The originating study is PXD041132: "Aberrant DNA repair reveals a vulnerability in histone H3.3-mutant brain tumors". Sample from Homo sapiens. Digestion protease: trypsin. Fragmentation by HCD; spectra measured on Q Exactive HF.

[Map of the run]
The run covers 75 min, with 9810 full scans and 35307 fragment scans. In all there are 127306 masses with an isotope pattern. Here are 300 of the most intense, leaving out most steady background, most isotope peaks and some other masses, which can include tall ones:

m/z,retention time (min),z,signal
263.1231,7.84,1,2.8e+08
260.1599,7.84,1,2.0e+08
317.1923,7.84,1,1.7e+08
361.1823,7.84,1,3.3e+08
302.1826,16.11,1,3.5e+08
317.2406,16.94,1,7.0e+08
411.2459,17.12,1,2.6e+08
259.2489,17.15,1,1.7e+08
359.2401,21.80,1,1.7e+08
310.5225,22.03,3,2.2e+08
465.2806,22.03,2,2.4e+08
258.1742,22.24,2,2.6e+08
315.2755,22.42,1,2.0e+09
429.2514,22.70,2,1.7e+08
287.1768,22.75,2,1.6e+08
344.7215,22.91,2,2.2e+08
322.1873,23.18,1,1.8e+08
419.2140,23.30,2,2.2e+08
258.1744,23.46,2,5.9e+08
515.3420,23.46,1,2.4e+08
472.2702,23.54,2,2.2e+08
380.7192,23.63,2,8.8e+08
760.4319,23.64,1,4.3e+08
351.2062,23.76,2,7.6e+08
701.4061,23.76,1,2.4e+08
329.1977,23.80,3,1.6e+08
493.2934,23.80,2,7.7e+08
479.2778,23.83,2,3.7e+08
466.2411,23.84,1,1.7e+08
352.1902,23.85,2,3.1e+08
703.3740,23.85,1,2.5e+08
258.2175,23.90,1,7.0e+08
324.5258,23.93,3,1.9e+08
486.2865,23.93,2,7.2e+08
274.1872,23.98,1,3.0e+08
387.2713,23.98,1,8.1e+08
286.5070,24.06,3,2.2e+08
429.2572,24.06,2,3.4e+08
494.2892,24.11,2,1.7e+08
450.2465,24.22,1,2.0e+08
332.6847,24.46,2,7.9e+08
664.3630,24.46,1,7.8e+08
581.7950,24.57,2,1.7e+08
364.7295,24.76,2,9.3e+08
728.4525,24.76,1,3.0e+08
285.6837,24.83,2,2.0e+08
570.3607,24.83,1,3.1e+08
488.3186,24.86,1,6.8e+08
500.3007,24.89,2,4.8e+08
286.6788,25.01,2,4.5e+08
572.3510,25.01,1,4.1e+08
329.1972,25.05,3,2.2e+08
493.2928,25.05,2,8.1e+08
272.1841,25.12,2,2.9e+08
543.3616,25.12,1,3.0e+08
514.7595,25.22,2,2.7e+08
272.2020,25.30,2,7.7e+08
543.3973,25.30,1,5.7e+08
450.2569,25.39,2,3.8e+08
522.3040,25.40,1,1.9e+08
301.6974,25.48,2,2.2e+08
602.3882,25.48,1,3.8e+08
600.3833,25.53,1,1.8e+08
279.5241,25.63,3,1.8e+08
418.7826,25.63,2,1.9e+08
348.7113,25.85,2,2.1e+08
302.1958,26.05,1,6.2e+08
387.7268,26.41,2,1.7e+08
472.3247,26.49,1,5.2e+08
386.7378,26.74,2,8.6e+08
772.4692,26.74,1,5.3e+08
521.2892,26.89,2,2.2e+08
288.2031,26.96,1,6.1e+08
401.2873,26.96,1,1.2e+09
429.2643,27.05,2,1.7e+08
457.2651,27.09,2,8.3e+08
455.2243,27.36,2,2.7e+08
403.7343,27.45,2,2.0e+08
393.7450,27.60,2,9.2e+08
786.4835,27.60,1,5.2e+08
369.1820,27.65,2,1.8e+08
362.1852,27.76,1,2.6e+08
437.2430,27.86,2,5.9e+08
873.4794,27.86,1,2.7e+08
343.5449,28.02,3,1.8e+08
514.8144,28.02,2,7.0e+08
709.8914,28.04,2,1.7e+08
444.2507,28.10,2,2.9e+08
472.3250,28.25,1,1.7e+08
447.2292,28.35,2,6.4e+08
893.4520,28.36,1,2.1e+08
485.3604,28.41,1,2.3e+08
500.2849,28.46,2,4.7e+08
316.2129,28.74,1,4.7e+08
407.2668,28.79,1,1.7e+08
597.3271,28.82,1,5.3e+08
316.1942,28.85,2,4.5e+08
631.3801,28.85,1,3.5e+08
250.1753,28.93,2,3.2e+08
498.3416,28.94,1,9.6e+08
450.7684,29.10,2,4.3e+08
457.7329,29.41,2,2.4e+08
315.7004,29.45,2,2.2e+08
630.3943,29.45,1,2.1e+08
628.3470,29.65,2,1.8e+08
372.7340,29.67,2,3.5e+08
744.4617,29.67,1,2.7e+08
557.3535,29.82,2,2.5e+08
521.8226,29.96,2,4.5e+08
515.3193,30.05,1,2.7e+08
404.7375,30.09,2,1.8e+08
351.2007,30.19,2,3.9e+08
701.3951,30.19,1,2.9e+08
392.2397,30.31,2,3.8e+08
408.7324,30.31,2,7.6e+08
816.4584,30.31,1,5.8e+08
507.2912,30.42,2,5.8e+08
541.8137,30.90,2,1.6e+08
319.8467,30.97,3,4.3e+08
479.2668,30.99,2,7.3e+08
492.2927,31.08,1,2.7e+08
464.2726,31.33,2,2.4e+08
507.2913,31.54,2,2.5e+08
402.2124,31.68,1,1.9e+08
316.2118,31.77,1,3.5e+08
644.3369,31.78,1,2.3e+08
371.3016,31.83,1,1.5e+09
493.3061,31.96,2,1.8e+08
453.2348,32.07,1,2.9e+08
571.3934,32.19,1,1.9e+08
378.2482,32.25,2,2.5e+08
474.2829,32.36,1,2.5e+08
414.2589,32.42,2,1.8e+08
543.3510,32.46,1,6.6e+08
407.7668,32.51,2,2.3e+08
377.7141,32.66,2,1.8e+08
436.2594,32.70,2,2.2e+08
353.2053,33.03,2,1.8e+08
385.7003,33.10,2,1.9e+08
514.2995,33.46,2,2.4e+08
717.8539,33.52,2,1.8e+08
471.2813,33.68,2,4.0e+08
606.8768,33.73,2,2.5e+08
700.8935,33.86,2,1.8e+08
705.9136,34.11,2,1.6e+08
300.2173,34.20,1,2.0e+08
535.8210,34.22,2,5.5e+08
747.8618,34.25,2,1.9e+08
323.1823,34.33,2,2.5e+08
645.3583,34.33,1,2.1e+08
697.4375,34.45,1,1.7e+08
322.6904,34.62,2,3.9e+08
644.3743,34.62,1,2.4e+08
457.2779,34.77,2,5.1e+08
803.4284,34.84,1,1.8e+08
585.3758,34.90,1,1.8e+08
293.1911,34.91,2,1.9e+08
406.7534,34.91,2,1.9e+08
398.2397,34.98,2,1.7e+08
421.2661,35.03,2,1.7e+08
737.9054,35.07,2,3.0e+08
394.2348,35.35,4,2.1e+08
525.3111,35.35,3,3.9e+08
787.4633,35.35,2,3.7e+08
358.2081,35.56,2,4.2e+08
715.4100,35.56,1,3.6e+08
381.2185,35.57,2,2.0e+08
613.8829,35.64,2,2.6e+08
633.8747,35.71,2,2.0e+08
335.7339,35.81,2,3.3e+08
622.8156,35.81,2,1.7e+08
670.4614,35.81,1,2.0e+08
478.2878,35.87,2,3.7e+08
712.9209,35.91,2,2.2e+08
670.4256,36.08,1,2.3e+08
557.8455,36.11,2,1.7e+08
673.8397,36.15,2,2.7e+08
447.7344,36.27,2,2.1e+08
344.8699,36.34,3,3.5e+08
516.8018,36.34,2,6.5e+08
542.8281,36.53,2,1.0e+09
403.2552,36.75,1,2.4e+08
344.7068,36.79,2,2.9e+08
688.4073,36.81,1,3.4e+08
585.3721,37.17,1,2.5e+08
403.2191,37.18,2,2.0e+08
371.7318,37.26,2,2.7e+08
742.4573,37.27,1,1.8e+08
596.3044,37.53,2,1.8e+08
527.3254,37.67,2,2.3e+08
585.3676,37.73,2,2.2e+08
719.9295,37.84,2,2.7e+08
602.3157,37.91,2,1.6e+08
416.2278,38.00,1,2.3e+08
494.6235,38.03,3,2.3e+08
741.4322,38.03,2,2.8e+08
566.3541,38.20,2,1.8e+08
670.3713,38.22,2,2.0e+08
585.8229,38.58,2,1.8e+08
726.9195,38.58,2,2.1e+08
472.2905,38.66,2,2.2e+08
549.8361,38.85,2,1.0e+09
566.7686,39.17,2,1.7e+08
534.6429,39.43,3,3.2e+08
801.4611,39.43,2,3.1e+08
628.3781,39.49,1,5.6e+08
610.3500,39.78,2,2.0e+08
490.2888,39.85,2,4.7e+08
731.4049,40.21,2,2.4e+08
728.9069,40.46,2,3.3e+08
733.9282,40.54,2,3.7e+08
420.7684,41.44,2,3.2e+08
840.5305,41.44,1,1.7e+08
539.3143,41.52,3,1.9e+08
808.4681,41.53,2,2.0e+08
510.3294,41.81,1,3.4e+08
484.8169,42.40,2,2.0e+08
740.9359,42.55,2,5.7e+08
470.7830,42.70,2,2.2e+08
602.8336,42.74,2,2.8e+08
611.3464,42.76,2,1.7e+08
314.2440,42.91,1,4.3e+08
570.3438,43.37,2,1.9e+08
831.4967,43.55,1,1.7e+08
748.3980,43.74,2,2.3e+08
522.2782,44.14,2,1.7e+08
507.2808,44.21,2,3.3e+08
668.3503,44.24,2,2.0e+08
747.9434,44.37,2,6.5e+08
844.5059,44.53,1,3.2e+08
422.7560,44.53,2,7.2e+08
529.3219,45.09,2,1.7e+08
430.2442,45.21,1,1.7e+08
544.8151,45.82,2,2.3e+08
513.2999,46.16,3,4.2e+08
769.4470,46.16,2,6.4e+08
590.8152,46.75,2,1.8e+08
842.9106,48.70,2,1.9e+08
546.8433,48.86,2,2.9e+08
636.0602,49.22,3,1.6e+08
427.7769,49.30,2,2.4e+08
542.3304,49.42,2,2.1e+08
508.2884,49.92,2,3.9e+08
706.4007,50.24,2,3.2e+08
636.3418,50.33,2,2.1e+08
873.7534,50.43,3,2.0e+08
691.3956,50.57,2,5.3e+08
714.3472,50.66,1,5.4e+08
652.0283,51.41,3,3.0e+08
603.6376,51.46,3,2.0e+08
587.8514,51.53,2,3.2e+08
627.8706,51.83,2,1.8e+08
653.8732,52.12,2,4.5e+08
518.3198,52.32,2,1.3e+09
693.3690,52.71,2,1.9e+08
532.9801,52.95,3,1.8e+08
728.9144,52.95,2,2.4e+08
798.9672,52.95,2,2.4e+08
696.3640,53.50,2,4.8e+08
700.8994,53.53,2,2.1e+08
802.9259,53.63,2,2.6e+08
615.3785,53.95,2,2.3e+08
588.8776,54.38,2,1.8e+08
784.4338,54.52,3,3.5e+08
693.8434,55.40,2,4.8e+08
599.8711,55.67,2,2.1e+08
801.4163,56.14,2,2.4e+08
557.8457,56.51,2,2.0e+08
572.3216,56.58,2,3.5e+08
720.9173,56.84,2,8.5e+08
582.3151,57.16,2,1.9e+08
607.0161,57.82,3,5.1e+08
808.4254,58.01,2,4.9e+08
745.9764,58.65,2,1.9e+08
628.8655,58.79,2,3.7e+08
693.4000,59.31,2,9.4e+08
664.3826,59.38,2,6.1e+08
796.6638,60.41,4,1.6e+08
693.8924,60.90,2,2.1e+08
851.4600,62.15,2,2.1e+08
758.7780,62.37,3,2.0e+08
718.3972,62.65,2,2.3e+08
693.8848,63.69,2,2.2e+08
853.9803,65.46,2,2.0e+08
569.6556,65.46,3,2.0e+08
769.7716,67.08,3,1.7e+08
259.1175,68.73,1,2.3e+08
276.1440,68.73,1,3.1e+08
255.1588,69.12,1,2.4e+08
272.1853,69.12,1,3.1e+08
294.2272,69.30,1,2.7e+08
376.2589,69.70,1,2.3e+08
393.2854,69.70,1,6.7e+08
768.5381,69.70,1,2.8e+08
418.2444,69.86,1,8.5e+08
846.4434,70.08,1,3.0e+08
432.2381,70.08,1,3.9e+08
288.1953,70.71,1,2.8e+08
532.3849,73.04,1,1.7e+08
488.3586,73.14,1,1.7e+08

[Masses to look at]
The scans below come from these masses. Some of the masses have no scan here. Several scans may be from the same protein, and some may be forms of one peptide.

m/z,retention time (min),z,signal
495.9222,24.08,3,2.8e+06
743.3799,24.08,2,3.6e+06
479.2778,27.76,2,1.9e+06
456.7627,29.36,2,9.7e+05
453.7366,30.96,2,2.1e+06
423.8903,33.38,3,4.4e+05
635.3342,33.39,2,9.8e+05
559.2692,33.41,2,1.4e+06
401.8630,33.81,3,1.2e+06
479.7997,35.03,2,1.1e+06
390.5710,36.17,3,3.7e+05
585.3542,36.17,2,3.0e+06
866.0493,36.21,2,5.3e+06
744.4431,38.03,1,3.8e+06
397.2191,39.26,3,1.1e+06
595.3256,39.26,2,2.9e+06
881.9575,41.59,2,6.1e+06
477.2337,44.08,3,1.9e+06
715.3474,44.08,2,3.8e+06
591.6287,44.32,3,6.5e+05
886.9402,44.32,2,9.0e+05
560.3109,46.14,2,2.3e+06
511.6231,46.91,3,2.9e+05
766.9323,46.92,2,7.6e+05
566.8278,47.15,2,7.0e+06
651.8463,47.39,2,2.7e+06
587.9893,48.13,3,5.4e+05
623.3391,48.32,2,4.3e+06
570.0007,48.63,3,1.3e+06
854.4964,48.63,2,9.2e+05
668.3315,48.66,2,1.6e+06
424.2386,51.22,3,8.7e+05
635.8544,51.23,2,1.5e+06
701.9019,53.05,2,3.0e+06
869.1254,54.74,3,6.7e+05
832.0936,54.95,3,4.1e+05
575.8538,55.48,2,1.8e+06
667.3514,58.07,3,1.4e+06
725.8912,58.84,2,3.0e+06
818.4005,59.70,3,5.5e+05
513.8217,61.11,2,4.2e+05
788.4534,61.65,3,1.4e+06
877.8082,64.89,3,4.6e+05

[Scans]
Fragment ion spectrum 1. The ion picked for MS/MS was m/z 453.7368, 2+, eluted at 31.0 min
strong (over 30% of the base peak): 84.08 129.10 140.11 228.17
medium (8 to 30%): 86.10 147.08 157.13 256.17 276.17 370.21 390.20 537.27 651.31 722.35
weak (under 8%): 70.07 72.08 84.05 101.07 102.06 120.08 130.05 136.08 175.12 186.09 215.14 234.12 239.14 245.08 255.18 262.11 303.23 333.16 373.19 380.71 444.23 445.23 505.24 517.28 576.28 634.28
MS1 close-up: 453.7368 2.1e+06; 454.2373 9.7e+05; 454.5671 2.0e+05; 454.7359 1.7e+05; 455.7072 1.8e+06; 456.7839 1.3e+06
Peak identities:
imm(Q-NH3): 84.05
imm(K-NH3): 84.08
imm(Q): 101.07
imm(F): 120.08
y1-NH3: 130.05
y1: 147.08
a1: 157.13
a2: 228.17
b2-NH3: 239.14
y2-NH3: 245.08
b2: 256.17
y2: 262.11
internal ANF: 333.16
b3: 370.21
b6^2+: 380.71
y3: 390.20
precursor-NH3^2+: 445.23
internal NFKD: 505.24
b4: 517.28
y4: 537.27
y5-NH3: 634.28
y5: 651.31
y6: 722.35
Possible identities:
  K[+56.0262]ANFKDQ, probability 85%
  something else, probability 15%
Source protein: Enoyl-CoA hydratase, mitochondrial (ECHS1, P30084)

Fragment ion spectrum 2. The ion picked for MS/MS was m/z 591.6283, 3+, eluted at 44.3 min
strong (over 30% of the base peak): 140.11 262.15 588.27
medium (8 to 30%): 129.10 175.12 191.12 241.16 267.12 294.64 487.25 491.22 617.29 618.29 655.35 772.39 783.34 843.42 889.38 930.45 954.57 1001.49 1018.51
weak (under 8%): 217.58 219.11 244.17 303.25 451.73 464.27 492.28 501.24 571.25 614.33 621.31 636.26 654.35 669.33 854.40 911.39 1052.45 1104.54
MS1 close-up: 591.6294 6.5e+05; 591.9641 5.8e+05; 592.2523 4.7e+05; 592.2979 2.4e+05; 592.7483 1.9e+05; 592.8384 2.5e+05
Peak identities:
y1: 175.12
a2: 191.12
b2: 219.11
y2: 262.15
y5^2+: 294.64
y8-NH3^2+: 487.25
y4: 491.22
b8^2+: 501.24
y5-NH3: 571.25
y5: 588.27
y10^2+: 621.31
b5: 669.33
y6: 772.39
y7: 843.42
b7: 930.45
b8: 1001.49
y9: 1104.54
Possible identities:
  FAEK[+56.0262]HNFAK[+56.0262]PNDSR, probability 90%
Source protein: Probable tRNA(His) guanylyltransferase (THG1L, Q9NWX6)

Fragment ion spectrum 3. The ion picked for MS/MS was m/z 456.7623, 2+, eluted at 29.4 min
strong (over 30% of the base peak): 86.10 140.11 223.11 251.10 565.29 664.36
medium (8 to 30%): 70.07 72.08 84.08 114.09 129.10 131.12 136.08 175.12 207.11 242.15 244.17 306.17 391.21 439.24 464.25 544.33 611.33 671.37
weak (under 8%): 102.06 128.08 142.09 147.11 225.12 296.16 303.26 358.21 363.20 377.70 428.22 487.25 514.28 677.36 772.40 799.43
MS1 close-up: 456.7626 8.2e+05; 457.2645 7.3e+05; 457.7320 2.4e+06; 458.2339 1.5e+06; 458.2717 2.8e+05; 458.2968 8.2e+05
Peak identities:
imm(P): 70.07
imm(K-NH3): 84.08
imm(L/I): 86.10
imm(E): 102.06
y1-H2O: 129.10
y1: 147.11
b2-NH3: 225.12
b2: 242.15
y2: 244.17
y3: 358.21
y6-H2O^2+: 391.21
internal K[+56.0262]EN: 428.22
y4: 487.25
y5: 671.37
y6: 799.43
Possible identities:
  IQK[+56.0262]ENPK, probability 90%
Source protein: CDGSH iron-sulfur domain-containing protein 2 (CISD2, Q8N5K1)

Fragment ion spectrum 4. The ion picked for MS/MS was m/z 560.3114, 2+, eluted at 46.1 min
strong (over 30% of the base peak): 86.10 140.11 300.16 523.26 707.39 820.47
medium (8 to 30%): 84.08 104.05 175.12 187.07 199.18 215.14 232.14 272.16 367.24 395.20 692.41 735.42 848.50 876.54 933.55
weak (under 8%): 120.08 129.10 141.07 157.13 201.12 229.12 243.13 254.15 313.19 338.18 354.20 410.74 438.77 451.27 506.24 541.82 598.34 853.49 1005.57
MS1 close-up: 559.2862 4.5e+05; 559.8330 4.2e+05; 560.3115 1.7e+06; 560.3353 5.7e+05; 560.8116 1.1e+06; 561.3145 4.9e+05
Peak identities:
imm(L/I): 86.10
y1: 175.12
b2: 187.07
internal DL-CO: 201.12
internal DL: 229.12
y2: 232.14
a3: 272.16
b3: 300.16
internal K[+56.0262]Q: 313.19
y5^2+: 354.20
y3: 395.20
y6^2+: 410.74
y4-NH3: 506.24
y4: 523.26
y5: 707.39
y6: 820.47
y7: 933.55
Possible identities:
  ADLIK[+56.0262]QYGR, probability 90%
Source protein: Inactive hydroxysteroid dehydrogenase-like protein 1 (HSDL1, Q3SXM5)

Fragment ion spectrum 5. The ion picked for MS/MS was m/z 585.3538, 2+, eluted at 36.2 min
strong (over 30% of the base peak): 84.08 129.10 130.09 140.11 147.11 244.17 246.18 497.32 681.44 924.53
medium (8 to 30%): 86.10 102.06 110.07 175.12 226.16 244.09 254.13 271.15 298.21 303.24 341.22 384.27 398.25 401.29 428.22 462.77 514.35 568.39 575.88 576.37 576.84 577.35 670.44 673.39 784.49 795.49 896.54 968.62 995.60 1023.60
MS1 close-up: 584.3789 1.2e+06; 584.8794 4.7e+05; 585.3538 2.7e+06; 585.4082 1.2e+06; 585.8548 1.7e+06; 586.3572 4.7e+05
Peak identities:
imm(K-NH3): 84.08
imm(L/I): 86.10
imm(E): 102.06
y1-H2O: 129.10
y1-NH3: 130.09
y1: 147.11
internal NE: 244.09
y2: 246.18
b2-NH3: 254.13
b2: 271.15
internal IK[+56.0262]: 298.21
b5^2+: 341.22
b6^2+: 398.25
internal K[+56.0262]NE: 428.22
b7^2+: 462.77
b4: 497.32
precursor-NH3^2+: 576.84
y5: 673.39
b5: 681.44
b6: 795.49
a7: 896.54
b7: 924.53
a8: 995.60
b8: 1023.60
Possible identities:
  NRIIK[+56.0262]NEVK, probability 90%
Source protein: Large ribosomal subunit protein eL14 (RPL14, P50914)

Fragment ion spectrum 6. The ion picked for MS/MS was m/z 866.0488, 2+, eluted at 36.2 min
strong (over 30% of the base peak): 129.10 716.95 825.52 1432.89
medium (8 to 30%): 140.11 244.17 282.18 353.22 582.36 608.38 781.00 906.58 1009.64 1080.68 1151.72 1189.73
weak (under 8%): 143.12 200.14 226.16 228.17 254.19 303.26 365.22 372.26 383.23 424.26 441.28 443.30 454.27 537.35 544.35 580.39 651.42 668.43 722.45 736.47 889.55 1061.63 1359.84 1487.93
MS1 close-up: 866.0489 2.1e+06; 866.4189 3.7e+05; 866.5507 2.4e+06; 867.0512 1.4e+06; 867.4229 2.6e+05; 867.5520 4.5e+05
Peak identities:
y1-H2O: 129.10
y2-H2O: 226.16
b2: 228.17
y2: 244.17
b3-NH3: 282.18
y3: 372.26
y9: 1080.68
Possible identities:
  KVAPRPSIPVK[+56.0262]QKPK with an M+2 precursor, probability 30%
  K[+56.0262]VAPRPSIPVKQKPK with an M+2 precursor, probability 5%
  something else, probability 65%
Source protein: Histone-lysine N-methyltransferase 2A (KMT2A, Q03164), if the peptide is right

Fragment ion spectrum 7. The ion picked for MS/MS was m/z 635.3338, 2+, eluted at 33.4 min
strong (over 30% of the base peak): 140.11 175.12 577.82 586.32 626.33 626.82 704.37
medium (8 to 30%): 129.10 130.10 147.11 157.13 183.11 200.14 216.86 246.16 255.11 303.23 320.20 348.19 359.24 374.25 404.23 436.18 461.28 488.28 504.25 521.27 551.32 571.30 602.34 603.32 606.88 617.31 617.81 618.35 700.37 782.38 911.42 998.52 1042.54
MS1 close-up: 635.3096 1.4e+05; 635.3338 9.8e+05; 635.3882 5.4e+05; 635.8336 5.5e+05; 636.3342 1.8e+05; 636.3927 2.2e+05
Peak identities:
y1: 175.12
b2-NH3: 255.11
y2: 359.24
y3: 488.28
y9^2+: 577.82
precursor-H2O^2+: 626.33
precursor-NH3^2+: 626.82
y5: 700.37
b7: 782.38
b8: 911.42
y8: 998.52
Possible identities:
  DRNLAPDEK[+56.0262]R, probability 90%
Source protein: Luc7-like protein 3 (LUC7L3, O95232)

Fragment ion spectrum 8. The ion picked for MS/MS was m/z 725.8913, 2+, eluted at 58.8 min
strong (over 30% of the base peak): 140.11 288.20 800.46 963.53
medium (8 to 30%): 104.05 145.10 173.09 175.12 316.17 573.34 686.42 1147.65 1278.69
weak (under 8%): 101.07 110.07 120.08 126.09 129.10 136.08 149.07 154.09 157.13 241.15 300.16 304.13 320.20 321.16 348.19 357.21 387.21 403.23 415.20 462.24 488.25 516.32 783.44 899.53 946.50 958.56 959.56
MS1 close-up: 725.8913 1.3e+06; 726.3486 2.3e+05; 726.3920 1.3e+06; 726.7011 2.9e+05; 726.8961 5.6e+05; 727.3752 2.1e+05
Peak identities:
imm(M): 104.05
imm(Y): 136.08
a2: 145.10
b2: 173.09
y1: 175.12
y2: 288.20
b3: 304.13
internal MK[+56.0262]: 316.17
internal K[+56.0262]Y-CO: 320.20
internal K[+56.0262]Y: 348.19
internal AMK[+56.0262]: 387.21
y3: 403.23
internal K[+56.0262]YN: 462.24
b4: 488.25
y4: 516.32
y5: 573.34
y6: 686.42
y7-NH3: 783.44
y7: 800.46
y8-NH3: 946.50
y8: 963.53
y9: 1147.65
y10: 1278.69
Possible identities:
  TAMK[+56.0262]YNLGLDLR, probability 90%
Source protein: Glutamate dehydrogenase 1, mitochondrial (GLUD1, P00367) (or a close relative)

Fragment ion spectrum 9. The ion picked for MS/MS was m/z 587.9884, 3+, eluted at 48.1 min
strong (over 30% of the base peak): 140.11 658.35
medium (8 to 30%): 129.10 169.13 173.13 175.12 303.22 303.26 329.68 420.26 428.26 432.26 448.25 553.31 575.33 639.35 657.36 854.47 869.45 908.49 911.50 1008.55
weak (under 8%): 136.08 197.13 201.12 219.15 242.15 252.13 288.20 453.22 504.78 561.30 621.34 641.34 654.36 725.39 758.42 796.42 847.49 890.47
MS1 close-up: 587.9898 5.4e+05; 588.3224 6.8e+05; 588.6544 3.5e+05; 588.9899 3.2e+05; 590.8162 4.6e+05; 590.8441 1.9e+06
Peak identities:
internal PV-CO: 169.13
a2: 173.13
y1: 175.12
internal PV: 197.13
b2: 201.12
internal GK[+56.0262]: 242.15
internal PPG: 252.13
y2: 288.20
y6^2+: 329.68
y4: 432.26
internal PPGPV: 448.25
y10^2+: 504.78
y11^2+: 553.31
y5: 561.30
b7-H2O: 639.35
b7: 657.36
y6: 658.35
y8: 854.47
b10: 908.49
y9: 911.50
y10: 1008.55
Possible identities:
  SLGK[+56.0262]GSAPPGPVPEGSIR, probability 75%
  something else, probability 25%
Source protein: Glutathione S-transferase omega-1 (GSTO1, P78417), if the peptide is right

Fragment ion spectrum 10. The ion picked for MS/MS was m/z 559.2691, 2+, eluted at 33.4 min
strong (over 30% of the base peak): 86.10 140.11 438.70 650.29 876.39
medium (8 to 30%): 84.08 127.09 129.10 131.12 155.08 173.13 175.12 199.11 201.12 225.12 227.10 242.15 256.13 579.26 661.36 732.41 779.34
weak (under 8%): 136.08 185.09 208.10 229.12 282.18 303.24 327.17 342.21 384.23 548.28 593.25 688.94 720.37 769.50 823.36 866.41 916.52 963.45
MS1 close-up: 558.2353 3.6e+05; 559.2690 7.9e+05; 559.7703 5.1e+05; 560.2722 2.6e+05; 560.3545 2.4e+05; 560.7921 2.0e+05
Peak identities:
imm(L/I): 86.10
y1: 175.12
internal PE-CO: 199.11
b2-NH3: 225.12
internal PE: 227.10
b2: 242.15
y8^2+: 438.70
y5: 579.26
y6: 650.29
y7: 779.34
y8: 876.39
Possible identities:
  LQPEAGESMR, probability 99%
Source protein: Cyclin-dependent kinase 14 (CDK14, O94921)

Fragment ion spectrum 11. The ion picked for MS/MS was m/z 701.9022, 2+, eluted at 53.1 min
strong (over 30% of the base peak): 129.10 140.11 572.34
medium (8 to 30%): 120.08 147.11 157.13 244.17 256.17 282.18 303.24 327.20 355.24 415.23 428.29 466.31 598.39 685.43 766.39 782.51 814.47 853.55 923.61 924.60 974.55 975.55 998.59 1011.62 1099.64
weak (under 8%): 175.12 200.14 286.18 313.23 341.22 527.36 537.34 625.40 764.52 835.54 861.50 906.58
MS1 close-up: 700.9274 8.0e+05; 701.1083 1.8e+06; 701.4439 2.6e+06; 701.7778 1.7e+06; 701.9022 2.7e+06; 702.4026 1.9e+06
Peak identities:
imm(F): 120.08
a2: 129.10
y1: 147.11
y2-H2O: 313.23
y5: 572.34
y6: 685.43
y7: 814.47
y8: 998.59
y9: 1099.64
Possible identities:
  GVFTK[+56.0262]ELPSGK[+56.0262]K, probability 90%
Source protein: Peroxiredoxin-6 (PRDX6, P30041)

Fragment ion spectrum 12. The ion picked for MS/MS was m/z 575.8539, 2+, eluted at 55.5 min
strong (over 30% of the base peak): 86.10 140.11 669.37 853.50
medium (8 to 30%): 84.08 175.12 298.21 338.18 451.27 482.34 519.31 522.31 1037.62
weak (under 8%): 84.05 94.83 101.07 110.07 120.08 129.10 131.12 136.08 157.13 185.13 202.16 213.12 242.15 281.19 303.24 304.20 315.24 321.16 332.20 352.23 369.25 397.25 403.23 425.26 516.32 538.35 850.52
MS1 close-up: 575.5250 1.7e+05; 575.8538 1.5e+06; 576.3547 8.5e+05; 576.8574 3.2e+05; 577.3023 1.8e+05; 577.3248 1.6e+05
Peak identities:
imm(L/I): 86.10
imm(F): 120.08
imm(Y): 136.08
internal AI-CO: 157.13
y1: 175.12
internal AI: 185.13
b2-NH3: 281.19
b2: 298.21
internal K[+56.0262]F-CO: 304.20
y2-NH3: 321.16
internal K[+56.0262]F: 332.20
y2: 338.18
internal K[+56.0262]K[+56.0262]: 369.25
y3: 451.27
b3: 482.34
internal K[+56.0262]K[+56.0262]F: 516.32
y7^2+: 519.31
y4: 522.31
y5: 669.37
y6: 853.50
y7: 1037.62
Possible identities:
  IK[+56.0262]K[+56.0262]FAIYR, probability 90%
Source protein: Succinate dehydrogenase [ubiquinone] iron-sulfur subunit, mitochondrial (SDHB, P21912)

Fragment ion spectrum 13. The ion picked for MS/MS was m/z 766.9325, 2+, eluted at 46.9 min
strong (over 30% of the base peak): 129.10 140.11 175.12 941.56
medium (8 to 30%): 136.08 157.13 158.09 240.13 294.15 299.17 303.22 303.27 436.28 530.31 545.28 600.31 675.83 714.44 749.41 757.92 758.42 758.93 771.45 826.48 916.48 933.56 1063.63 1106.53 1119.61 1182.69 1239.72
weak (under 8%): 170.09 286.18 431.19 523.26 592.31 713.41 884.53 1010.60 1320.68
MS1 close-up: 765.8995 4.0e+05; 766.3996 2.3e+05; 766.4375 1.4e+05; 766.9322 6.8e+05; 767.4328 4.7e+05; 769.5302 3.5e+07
Compared with scan 4, the neutral mass is about 413.24 Da heavier. Shared peaks include scan 4's y1, y4 and y7. Moved by the same mass: that scan's b2 to 600.31 (b6 here), b3 to 713.41 (b7 here).
Peak identities:
imm(Y): 136.08
y1-NH3: 158.09
y1: 175.12
b3-H2O: 240.13
y4: 523.26
b6: 600.31
b7: 713.41
precursor-H2O^2+: 757.92
precursor-NH3^2+: 758.42
b8: 826.48
y7: 933.56
b9: 1010.60
y9: 1119.61
Possible identities:
  LGSRADLIK[+56.0262]QYGR, probability 90%
Source protein: Inactive hydroxysteroid dehydrogenase-like protein 1 (HSDL1, Q3SXM5)

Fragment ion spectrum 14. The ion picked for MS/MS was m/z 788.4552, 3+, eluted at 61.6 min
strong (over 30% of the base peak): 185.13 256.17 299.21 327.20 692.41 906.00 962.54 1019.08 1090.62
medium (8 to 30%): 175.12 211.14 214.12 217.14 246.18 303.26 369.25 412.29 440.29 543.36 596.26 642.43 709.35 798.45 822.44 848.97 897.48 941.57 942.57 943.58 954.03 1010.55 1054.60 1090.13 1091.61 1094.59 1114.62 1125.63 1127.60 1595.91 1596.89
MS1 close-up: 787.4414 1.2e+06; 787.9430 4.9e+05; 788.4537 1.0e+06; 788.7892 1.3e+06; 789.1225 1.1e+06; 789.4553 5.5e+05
Peak identities:
b2: 185.13
internal AAA: 214.12
y2: 246.18
b3: 256.17
a4: 299.21
b4: 327.20
internal AAIL: 369.25
a5: 412.29
b5: 440.29
y10^2+: 692.41
y12^2+: 798.45
y13^2+: 848.97
y14-NH3^2+: 897.48
y14^2+: 906.00
y15-NH3^2+: 954.03
y15^2+: 962.54
y16-NH3^2+: 1010.55
y16^2+: 1019.08
y17^2+: 1054.60
y18^2+: 1090.13
y8: 1114.62
y19^2+: 1125.63
y12: 1595.91
Possible identities:
  IAAAILNTPDLRK[+56.0262]QWLQEVK, probability 60%
  IAAAILNTPDLRKQWLQEVK[+56.0262], probability 10%
  something else, probability 30%
Source protein: Aspartate aminotransferase, mitochondrial (GOT2, P00505), if the peptide is right

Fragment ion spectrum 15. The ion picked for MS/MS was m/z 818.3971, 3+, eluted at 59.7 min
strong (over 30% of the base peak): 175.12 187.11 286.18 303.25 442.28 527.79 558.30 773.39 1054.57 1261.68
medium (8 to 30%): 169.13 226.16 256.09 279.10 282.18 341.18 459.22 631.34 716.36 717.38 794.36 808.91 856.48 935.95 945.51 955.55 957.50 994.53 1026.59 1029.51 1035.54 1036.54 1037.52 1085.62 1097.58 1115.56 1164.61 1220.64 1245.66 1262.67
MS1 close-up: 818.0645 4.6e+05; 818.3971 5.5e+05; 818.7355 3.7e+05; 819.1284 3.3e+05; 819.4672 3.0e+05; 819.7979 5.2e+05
Peak identities:
y1: 175.12
internal YD: 279.10
internal PK[+56.0262]: 282.18
internal PVFD: 459.22
y11^2+: 527.79
y6: 558.30
y8: 716.36
y9: 773.39
y11: 1054.57
Possible identities:
  GMYDGPVFDLTTTPK[+56.0262]GGTPAGSAR with an M+1 precursor, probability 40%
  something else, probability 60%
Source protein: Dihydropyrimidinase-related protein 3 (DPYSL3, Q14195), if the peptide is right

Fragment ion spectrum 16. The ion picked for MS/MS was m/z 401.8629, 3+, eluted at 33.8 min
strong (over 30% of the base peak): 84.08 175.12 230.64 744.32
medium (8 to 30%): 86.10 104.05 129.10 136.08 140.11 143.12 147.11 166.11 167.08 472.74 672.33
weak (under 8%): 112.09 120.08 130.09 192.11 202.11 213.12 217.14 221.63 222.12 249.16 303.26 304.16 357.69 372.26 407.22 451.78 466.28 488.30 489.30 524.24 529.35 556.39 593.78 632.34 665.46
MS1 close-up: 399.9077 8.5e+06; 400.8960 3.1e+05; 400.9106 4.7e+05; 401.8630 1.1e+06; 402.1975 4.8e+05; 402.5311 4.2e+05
Peak identities:
imm(M): 104.05
imm(R-NH3): 112.09
y2^2+: 166.11
y1: 175.12
y3-H2O^2+: 221.63
y3-NH3^2+: 222.12
y3^2+: 230.64
y5-NH3^2+: 357.69
y6-NH3^2+: 407.22
y7-NH3^2+: 472.74
b6: 744.32
Possible identities:
  [-17.0265]-QMMVRDERR, probability 80%
  something else, probability 20%
Source protein: Calumenin (CALU, O43852), if the peptide is right

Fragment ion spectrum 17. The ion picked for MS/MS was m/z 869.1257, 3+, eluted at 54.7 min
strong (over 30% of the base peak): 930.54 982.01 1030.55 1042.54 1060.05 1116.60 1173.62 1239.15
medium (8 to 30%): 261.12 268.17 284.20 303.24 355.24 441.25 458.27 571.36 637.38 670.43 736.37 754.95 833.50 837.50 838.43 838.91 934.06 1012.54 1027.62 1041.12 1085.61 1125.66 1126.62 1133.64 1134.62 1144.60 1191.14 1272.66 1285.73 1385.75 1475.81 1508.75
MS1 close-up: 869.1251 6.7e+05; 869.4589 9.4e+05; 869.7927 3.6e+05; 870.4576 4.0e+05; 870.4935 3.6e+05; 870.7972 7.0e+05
Peak identities:
internal PY: 261.12
y4-NH3: 441.25
y4: 458.27
y5: 571.36
y6: 670.43
y7: 833.50
b15^2+: 838.43
y8: 930.54
y17^2+: 982.01
y19^2+: 1060.05
y20^2+: 1116.60
y21^2+: 1173.62
y22^2+: 1239.15
y11: 1285.73
Possible identities:
  KMNLGVGAYRDDNGK[+56.0262]PYVLPSVR, probability 90%
Source protein: Aspartate aminotransferase, mitochondrial (GOT2, P00505)

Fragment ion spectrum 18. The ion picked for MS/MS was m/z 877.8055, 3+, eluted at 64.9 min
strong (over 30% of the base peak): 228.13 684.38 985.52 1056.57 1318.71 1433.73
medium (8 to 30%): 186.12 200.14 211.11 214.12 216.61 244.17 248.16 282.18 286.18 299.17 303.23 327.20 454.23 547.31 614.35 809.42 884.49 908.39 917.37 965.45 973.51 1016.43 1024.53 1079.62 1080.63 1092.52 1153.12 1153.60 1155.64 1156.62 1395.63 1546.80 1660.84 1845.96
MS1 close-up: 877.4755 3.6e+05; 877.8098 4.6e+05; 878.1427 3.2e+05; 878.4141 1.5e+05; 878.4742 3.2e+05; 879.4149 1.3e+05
Peak identities:
internal NV-CO: 186.12
a2: 200.14
b2-NH3: 211.11
internal NV: 214.12
b2: 228.13
y2: 248.16
internal TK[+56.0262]: 286.18
internal K[+56.0262]N: 299.17
b3: 327.20
b5-NH3: 454.23
y5: 547.31
y6: 684.38
y8: 884.49
y17^2+: 973.51
y9: 985.52
y10: 1056.57
y11: 1155.64
y12: 1318.71
y13: 1433.73
y14: 1546.80
y15: 1660.84
Possible identities:
  INVSGLTTK[+56.0262]NLDYVATSIHEAVTK with an M+1 precursor, probability 65%
  INVSGLTTK[+56.0262]N[+0.9840]LDYVATSIHEAVTK, probability 25%
Source protein: Aspartate aminotransferase, cytoplasmic (GOT1, P17174)

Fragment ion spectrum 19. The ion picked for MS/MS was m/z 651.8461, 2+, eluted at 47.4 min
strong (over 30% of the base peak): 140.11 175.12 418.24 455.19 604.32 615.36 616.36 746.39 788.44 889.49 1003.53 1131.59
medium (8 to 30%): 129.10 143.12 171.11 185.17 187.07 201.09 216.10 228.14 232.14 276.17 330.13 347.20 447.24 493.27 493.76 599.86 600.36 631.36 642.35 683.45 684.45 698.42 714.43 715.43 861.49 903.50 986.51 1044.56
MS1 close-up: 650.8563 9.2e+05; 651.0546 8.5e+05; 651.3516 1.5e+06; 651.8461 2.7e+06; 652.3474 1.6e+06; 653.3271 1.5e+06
Peak identities:
y1: 175.12
b2: 187.07
internal NT: 216.10
internal IN: 228.14
y2: 276.17
y3: 347.20
y4: 418.24
y8-H2O^2+: 493.27
y8-NH3^2+: 493.76
y5: 604.32
y6: 788.44
y7: 889.49
y8-NH3: 986.51
y8: 1003.53
Possible identities:
  ADINTK[+56.0262]WAATR, probability 90%
Source protein: Large ribosomal subunit protein eL14 (RPL14, P50914)

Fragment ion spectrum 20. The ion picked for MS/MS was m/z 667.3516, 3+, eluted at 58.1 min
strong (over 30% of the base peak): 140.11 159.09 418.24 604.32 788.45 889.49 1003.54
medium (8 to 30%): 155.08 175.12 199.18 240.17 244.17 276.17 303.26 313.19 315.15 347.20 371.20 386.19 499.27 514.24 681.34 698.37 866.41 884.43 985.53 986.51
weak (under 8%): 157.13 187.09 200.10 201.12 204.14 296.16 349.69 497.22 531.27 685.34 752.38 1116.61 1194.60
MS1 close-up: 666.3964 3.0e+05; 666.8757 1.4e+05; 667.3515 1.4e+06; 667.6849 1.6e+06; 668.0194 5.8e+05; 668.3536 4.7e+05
Against scan 19, the neutral mass is about 697.36 Da heavier. Recurring here: scan 19's y1, y2, y3, y4, y5, y6, y7 and y8. Moved by the same mass: that scan's b2 to 884.43 (b7 here).
Peak identities:
imm(W): 159.09
y1: 175.12
b2: 200.10
y2: 276.17
internal QK[+56.0262]: 313.19
internal WQ: 315.15
y3: 347.20
b5^2+: 349.69
internal K[+56.0262]AD: 371.20
b3: 386.19
y4: 418.24
b4-NH3: 497.22
b8^2+: 499.27
b4: 514.24
y5: 604.32
b5-NH3: 681.34
b5: 698.37
b6-NH3: 752.38
y6: 788.45
b7-H2O: 866.41
b7: 884.43
y7: 889.49
y8-H2O: 985.53
y8-NH3: 986.51
y8: 1003.54
y9: 1116.61
b10-H2O: 1194.60
Possible identities:
  QAWQK[+56.0262]ADINTK[+56.0262]WAATR, probability 90%
Source protein: Large ribosomal subunit protein eL14 (RPL14, P50914)

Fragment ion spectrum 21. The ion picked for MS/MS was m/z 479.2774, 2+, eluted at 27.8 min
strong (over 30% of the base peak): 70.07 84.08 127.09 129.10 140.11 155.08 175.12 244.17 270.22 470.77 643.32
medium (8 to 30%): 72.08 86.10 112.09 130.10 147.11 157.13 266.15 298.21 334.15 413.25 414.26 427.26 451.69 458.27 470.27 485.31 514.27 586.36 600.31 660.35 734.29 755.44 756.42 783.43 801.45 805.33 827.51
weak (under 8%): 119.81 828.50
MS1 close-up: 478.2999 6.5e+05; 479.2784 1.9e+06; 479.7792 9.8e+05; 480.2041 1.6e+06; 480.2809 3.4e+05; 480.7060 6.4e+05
Peak identities:
imm(L/I): 86.10
imm(R-NH3): 112.09
a1: 157.13
y1: 175.12
y4^2+: 266.15
a2: 270.22
b2: 298.21
b3: 427.26
precursor-H2O^2+: 470.27
precursor-NH3^2+: 470.77
y4-NH3: 514.27
y5-NH3: 643.32
y5: 660.35
a6: 755.44
b6: 783.43
Possible identities:
  K[+56.0262]IEARER, probability 75%
  LAIEAERR, probability 15%
Source protein: Large ribosomal subunit protein eL14 (RPL14, P50914), if the peptide is right

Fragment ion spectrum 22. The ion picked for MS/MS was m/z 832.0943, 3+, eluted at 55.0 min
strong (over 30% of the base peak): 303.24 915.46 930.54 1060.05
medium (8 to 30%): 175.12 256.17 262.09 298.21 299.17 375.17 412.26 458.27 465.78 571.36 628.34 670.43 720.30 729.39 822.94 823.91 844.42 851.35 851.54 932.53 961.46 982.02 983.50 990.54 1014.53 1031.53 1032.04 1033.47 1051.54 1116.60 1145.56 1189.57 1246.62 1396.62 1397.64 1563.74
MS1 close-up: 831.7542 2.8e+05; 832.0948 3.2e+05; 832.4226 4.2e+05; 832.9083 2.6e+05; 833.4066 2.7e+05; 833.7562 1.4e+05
Peak identities:
y1: 175.12
b2: 262.09
b3: 375.17
y4: 458.27
y8^2+: 465.78
y5: 571.36
y6: 670.43
y8: 930.54
b9-NH3: 961.46
y17^2+: 982.02
y18^2+: 1031.53
y18^2+ M+1: 1032.04
y19-NH3^2+: 1051.54
y19^2+: 1060.05
y20^2+: 1116.60
b14: 1563.74
Possible identities:
  M[+15.9949]NLGVGAYRDDNGK[+56.0262]PYVLPSVR with an M+1 precursor, probability 40%
  something else, probability 60%
Source protein: Aspartate aminotransferase, mitochondrial (GOT2, P00505), if the peptide is right

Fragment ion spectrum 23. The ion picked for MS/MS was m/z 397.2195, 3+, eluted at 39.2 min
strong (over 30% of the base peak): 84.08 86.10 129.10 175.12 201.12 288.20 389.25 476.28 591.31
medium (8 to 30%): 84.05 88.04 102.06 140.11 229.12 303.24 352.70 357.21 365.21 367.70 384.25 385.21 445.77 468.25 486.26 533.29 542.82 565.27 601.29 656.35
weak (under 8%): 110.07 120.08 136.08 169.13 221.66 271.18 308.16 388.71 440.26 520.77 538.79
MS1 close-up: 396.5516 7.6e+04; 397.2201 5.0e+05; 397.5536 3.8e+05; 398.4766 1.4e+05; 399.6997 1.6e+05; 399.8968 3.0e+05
Peak identities:
imm(E-H2O): 84.05
imm(K-NH3): 84.08
imm(L/I): 86.10
imm(D): 88.04
imm(E): 102.06
y1: 175.12
internal DL-CO: 201.12
internal DL: 229.12
y2-NH3: 271.18
y2: 288.20
b3: 357.21
y3: 389.25
y4: 476.28
internal KDLE: 486.26
y9^2+: 538.79
y5: 591.31
Possible identities:
  LKDLEDSTLR, probability 98%
Source protein: Isoform 4 of Inhibitor of nuclear factor kappa-B kinase-interacting protein (IKBIP, Q70UQ0-4)

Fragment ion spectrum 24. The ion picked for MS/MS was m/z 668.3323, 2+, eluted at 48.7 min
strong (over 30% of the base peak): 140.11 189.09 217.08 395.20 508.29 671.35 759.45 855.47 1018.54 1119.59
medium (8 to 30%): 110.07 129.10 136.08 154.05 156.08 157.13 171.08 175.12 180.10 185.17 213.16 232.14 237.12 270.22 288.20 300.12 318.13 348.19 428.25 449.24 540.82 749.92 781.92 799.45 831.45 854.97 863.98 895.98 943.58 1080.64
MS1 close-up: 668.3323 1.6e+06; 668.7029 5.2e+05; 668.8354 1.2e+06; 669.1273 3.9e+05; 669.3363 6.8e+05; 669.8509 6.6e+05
Peak identities:
imm(Y): 136.08
y1: 175.12
a2: 189.09
b2: 217.08
y2: 232.14
b3-H2O: 300.12
b3: 318.13
internal YK[+56.0262]: 348.19
y3: 395.20
internal TYK[+56.0262]: 449.24
y4: 508.29
y5: 671.35
y6: 855.47
y7: 1018.54
y8: 1119.59
Possible identities:
  SETYK[+56.0262]YLYGR, probability 90%
Source protein: Ras suppressor protein 1 (RSU1, Q15404)

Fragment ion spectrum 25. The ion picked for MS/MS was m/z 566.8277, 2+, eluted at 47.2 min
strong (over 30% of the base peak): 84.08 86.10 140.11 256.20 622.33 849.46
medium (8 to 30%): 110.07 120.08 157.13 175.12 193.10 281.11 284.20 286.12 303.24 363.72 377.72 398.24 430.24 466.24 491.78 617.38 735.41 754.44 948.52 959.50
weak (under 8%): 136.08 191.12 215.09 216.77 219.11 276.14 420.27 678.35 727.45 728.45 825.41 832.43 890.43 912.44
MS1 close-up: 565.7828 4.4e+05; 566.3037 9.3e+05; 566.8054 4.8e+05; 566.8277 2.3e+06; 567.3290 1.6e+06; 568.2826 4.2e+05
Peak identities:
imm(L/I): 86.10
imm(Y): 136.08
a1: 157.13
y1: 175.12
a2: 256.20
b2: 284.20
b3: 398.24
y4: 466.24
y6: 622.33
y7: 735.41
y8-NH3: 832.43
y8: 849.46
y9: 948.52
Possible identities:
  K[+56.0262]VNLGVGAYR, probability 90%
Source protein: Aspartate aminotransferase, cytoplasmic (GOT1, P17174)

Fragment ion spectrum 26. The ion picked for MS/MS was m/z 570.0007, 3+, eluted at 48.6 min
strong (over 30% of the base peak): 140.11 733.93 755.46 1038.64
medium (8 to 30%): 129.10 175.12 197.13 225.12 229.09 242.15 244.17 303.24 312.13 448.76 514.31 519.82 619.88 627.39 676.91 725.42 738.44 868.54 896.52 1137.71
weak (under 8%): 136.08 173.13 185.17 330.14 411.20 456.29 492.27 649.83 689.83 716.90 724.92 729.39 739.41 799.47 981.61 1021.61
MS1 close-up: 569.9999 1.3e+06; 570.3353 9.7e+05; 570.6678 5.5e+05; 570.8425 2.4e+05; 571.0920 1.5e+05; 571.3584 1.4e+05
Peak identities:
y1-H2O: 129.10
b2-NH3: 225.12
internal NN: 229.09
b2: 242.15
y2: 244.17
internal NNT-H2O: 312.13
internal NNT: 330.14
y4: 514.31
y9^2+: 519.82
y11^2+: 619.88
y5: 627.39
y12^2+: 676.91
y13-H2O^2+: 724.92
y13-NH3^2+: 725.42
y13^2+: 733.93
y6: 755.46
y7: 868.54
y8: 981.61
y9: 1038.64
y10: 1137.71
Possible identities:
  GK[+56.0262]NNTVGLIQLNRPK, probability 90%
Source protein: Enoyl-CoA hydratase, mitochondrial (ECHS1, P30084)

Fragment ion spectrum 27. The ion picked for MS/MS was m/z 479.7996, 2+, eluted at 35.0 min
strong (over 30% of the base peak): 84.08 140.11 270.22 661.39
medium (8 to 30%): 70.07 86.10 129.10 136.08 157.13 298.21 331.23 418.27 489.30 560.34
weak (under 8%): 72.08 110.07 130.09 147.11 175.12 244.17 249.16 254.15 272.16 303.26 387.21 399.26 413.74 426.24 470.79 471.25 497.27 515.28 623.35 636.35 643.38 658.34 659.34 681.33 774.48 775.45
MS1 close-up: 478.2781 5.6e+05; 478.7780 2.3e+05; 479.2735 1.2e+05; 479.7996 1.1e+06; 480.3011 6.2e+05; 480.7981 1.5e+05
Peak identities:
imm(K-NH3): 84.08
imm(L/I): 86.10
y1-H2O: 129.10
y1-NH3: 130.09
y1: 147.11
a1: 157.13
a2: 270.22
y5-NH3^2+: 272.16
b2: 298.21
y2: 331.23
b3: 399.26
y3: 418.27
precursor-H2O^2+: 470.79
y4: 489.30
y5: 560.34
y6-H2O: 643.38
y6: 661.39
y7: 774.48
Possible identities:
  K[+56.0262]ITAASK[+56.0262]K, probability 90%
Source protein: Large ribosomal subunit protein eL14 (RPL14, P50914)

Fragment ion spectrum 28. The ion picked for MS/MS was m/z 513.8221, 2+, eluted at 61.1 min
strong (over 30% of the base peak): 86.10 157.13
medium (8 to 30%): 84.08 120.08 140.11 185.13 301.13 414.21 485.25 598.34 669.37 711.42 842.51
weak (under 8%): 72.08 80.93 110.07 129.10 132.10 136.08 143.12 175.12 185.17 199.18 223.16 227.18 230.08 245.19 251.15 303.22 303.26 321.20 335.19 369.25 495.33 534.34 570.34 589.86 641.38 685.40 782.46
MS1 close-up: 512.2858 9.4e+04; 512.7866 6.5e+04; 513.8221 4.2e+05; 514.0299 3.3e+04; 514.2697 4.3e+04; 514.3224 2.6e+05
Peak identities:
imm(L/I): 86.10
imm(H): 110.07
y1: 132.10
imm(Y): 136.08
a2: 157.13
b2: 185.13
internal HI-CO: 223.16
y2-H2O: 227.18
y2: 245.19
internal HI: 251.15
internal YH: 301.13
b5^2+: 335.19
b3: 369.25
internal YHI: 414.21
internal K[+56.0262]YH: 485.25
y4: 495.33
internal LK[+56.0262]YH: 598.34
a5: 641.38
b5: 669.37
b6: 782.46
y6: 842.51
Possible identities:
  ALK[+56.0262]YHILL, probability 90%
Source protein: EARP and GARP complex-interacting protein 1 (EIPR1, Q53HC9)

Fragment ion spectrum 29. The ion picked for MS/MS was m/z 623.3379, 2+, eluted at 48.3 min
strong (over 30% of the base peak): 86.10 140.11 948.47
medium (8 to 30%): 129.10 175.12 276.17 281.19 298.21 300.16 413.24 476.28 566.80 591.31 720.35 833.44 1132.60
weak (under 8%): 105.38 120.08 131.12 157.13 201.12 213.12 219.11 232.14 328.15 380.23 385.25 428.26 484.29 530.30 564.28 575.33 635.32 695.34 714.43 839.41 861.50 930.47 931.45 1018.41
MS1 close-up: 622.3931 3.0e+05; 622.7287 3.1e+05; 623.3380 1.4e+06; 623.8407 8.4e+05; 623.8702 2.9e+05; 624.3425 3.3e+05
Compared with scan 23, the neutral mass is about 56.02 Da heavier. The peaks in common include that scan's y1, y4 and y5. Shifted by that mass, divided by the ion's charge: that scan's b3 to 413.24, y9^2+ to 566.80.
Peak identities:
imm(L/I): 86.10
y1: 175.12
b2-NH3: 281.19
b2: 298.21
internal K[+56.0262]D: 300.16
a3: 385.25
b3: 413.24
y4: 476.28
y9^2+: 566.80
y5: 591.31
y6: 720.35
y7: 833.44
b7-H2O: 839.41
y8: 948.47
y9: 1132.60
Possible identities:
  LK[+56.0262]DLEDSTLR, probability 90%
Source protein: Isoform 4 of Inhibitor of nuclear factor kappa-B kinase-interacting protein (IKBIP, Q70UQ0-4)

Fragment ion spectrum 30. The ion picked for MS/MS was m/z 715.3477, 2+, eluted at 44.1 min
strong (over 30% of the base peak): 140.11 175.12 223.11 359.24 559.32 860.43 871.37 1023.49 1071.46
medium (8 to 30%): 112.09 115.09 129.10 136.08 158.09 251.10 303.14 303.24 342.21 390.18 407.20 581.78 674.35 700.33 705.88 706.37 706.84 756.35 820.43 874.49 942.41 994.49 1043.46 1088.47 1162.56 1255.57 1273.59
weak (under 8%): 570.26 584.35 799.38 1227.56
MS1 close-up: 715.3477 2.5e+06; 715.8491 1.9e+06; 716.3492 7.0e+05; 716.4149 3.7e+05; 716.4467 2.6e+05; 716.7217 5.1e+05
Peak identities:
imm(R-NH3): 112.09
imm(Y): 136.08
y1-NH3: 158.09
y1: 175.12
a2: 223.11
b2: 251.10
y2-NH3: 342.21
y2: 359.24
b3-NH3: 390.18
b3: 407.20
y4: 559.32
b4: 570.26
y8-NH3^2+: 581.78
y5: 674.35
precursor-NH3^2+: 706.84
b5: 756.35
y6: 860.43
b6: 871.37
b7: 942.41
y7: 1023.49
a8: 1043.46
b8: 1071.46
y8-NH3: 1162.56
b9: 1255.57
Possible identities:
  SYRYWDAEK[+56.0262]R, probability 90%
Source protein: Aspartate aminotransferase, cytoplasmic (GOT1, P17174)

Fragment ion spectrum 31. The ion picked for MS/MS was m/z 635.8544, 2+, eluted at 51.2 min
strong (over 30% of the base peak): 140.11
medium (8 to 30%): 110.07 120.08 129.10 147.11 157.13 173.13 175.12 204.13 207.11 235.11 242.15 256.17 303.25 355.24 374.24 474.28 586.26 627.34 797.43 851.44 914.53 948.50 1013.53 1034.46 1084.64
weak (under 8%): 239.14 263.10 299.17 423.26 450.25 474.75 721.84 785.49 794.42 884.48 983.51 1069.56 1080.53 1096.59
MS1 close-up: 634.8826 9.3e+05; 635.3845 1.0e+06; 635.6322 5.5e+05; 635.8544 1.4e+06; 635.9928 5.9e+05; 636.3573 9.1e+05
Peak identities:
a1: 157.13
y1: 175.12
b2: 299.17
y3: 474.28
precursor-NH3^2+: 627.34
b6: 797.43
b7: 983.51
y8-NH3: 1069.56
b8: 1096.59
Possible identities:
  K[+56.0262]NNLRDWLR, probability 90%
Source protein: Large ribosomal subunit protein eL22 (RPL22, P35268) (or a close relative)

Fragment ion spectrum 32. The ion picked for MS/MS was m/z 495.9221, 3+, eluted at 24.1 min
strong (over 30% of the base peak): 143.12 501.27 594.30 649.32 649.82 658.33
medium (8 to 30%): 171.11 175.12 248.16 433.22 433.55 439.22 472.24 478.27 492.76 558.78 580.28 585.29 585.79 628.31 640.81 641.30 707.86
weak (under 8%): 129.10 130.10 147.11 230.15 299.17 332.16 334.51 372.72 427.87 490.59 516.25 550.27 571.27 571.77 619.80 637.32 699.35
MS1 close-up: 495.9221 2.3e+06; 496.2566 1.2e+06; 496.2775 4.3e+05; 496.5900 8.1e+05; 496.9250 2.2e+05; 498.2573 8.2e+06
Peak identities:
a2: 143.12
b2: 171.11
y1: 175.12
b3: 299.17
y5^2+: 372.72
y10^3+: 439.22
y11^3+: 472.24
y7-NH3^2+: 492.76
y7^2+: 501.27
y8-NH3^2+: 550.27
y8^2+: 558.78
y9-H2O^2+: 585.29
y9-NH3^2+: 585.79
y9^2+: 594.30
y10-H2O^2+: 649.32
y10-NH3^2+: 649.82
y10^2+: 658.33
y11-NH3^2+: 699.35
y11^2+: 707.86
Possible identities:
  AVQADQERERQR, probability 99%
Source protein: Leucine-rich repeat-containing protein 59 (LRRC59, Q96AG4)

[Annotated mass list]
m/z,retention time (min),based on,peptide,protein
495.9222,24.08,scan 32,AVQADQERERQR,LRRC59
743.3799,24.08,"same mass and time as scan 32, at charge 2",AVQADQERERQR,LRRC59
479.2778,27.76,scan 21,K[+56.0262]IEARER (uncertain),"RPL14, if the peptide is right"
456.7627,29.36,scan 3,IQK[+56.0262]ENPK,CISD2
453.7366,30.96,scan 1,K[+56.0262]ANFKDQ,ECHS1
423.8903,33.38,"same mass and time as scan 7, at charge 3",DRNLAPDEK[+56.0262]R,LUC7L3
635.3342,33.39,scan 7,DRNLAPDEK[+56.0262]R,LUC7L3
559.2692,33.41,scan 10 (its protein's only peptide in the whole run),LQPEAGESMR,CDK14 (rests on one peptide)
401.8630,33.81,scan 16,[-17.0265]-QMMVRDERR (uncertain),"CALU, if the peptide is right"
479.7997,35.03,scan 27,K[+56.0262]ITAASK[+56.0262]K,RPL14
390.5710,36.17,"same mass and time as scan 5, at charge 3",NRIIK[+56.0262]NEVK,RPL14
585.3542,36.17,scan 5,NRIIK[+56.0262]NEVK,RPL14
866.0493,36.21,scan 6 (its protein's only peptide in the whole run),KVAPRPSIPVK[+56.0262]QKPK with an M+2 precursor (only a guess),"KMT2A, if the peptide is right (rests on one peptide)"
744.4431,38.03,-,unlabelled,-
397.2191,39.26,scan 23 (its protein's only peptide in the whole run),LKDLEDSTLR,IKBIP (rests on one peptide)
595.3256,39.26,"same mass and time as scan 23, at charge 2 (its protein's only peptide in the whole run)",LKDLEDSTLR,IKBIP (rests on one peptide)
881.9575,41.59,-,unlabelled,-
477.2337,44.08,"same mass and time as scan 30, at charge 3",SYRYWDAEK[+56.0262]R,GOT1
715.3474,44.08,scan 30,SYRYWDAEK[+56.0262]R,GOT1
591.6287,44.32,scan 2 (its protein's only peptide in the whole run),FAEK[+56.0262]HNFAK[+56.0262]PNDSR,THG1L (rests on one peptide)
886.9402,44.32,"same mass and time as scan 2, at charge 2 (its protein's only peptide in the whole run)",FAEK[+56.0262]HNFAK[+56.0262]PNDSR,THG1L (rests on one peptide)
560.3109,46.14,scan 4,ADLIK[+56.0262]QYGR,HSDL1
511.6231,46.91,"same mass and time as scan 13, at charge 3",LGSRADLIK[+56.0262]QYGR,HSDL1
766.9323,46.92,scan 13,LGSRADLIK[+56.0262]QYGR,HSDL1
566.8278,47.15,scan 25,K[+56.0262]VNLGVGAYR,GOT1
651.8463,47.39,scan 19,ADINTK[+56.0262]WAATR,RPL14
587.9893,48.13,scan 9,SLGK[+56.0262]GSAPPGPVPEGSIR (uncertain),"GSTO1, if the peptide is right"
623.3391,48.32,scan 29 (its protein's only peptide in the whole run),LK[+56.0262]DLEDSTLR,IKBIP (rests on one peptide)
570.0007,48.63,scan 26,GK[+56.0262]NNTVGLIQLNRPK,ECHS1
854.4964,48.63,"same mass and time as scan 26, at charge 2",GK[+56.0262]NNTVGLIQLNRPK,ECHS1
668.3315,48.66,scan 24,SETYK[+56.0262]YLYGR,RSU1
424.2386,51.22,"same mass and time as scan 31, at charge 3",K[+56.0262]NNLRDWLR,RPL22 (or a close relative)
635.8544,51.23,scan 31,K[+56.0262]NNLRDWLR,RPL22 (or a close relative)
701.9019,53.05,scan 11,GVFTK[+56.0262]ELPSGK[+56.0262]K,PRDX6
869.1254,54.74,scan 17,KMNLGVGAYRDDNGK[+56.0262]PYVLPSVR,GOT2
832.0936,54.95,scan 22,M[+15.9949]NLGVGAYRDDNGK[+56.0262]PYVLPSVR with an M+1 precursor (only a guess),"GOT2, if the peptide is right"
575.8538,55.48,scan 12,IK[+56.0262]K[+56.0262]FAIYR,SDHB
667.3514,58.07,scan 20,QAWQK[+56.0262]ADINTK[+56.0262]WAATR,RPL14
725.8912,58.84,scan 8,TAMK[+56.0262]YNLGLDLR,GLUD1 (or a close relative)
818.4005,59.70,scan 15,GMYDGPVFDLTTTPK[+56.0262]GGTPAGSAR with an M+1 precursor (only a guess),"DPYSL3, if the peptide is right"
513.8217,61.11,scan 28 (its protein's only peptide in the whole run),ALK[+56.0262]YHILL,EIPR1 (rests on one peptide)
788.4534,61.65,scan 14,IAAAILNTPDLRK[+56.0262]QWLQEVK (uncertain),"GOT2, if the peptide is right"
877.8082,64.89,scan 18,INVSGLTTK[+56.0262]NLDYVATSIHEAVTK with an M+1 precursor (uncertain),GOT1

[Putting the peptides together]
- Scans 1 and 26: 2 peptides of Enoyl-CoA hydratase, mitochondrial (ECHS1, P30084). These scans cover residues 42-56 and 284-290 of its 290 residues.
- Scans 4 and 13: 2 peptides of Inactive hydroxysteroid dehydrogenase-like protein 1 (HSDL1, Q3SXM5). These scans cover residues 56-68 of its 330 residues.
- Scans 5, 19, 20 and 27: 4 peptides of Large ribosomal subunit protein eL14 (RPL14, P50914). These scans cover residues 75-90, 120-128 and 165-172 of its 215 residues. Scan 21 may belong here too.
- Scans 18, 25 and 30: 3 peptides of Aspartate aminotransferase, cytoplasmic (GOT1, P17174). These scans cover residues 33-42, 158-167 and 388-411 of its 413 residues.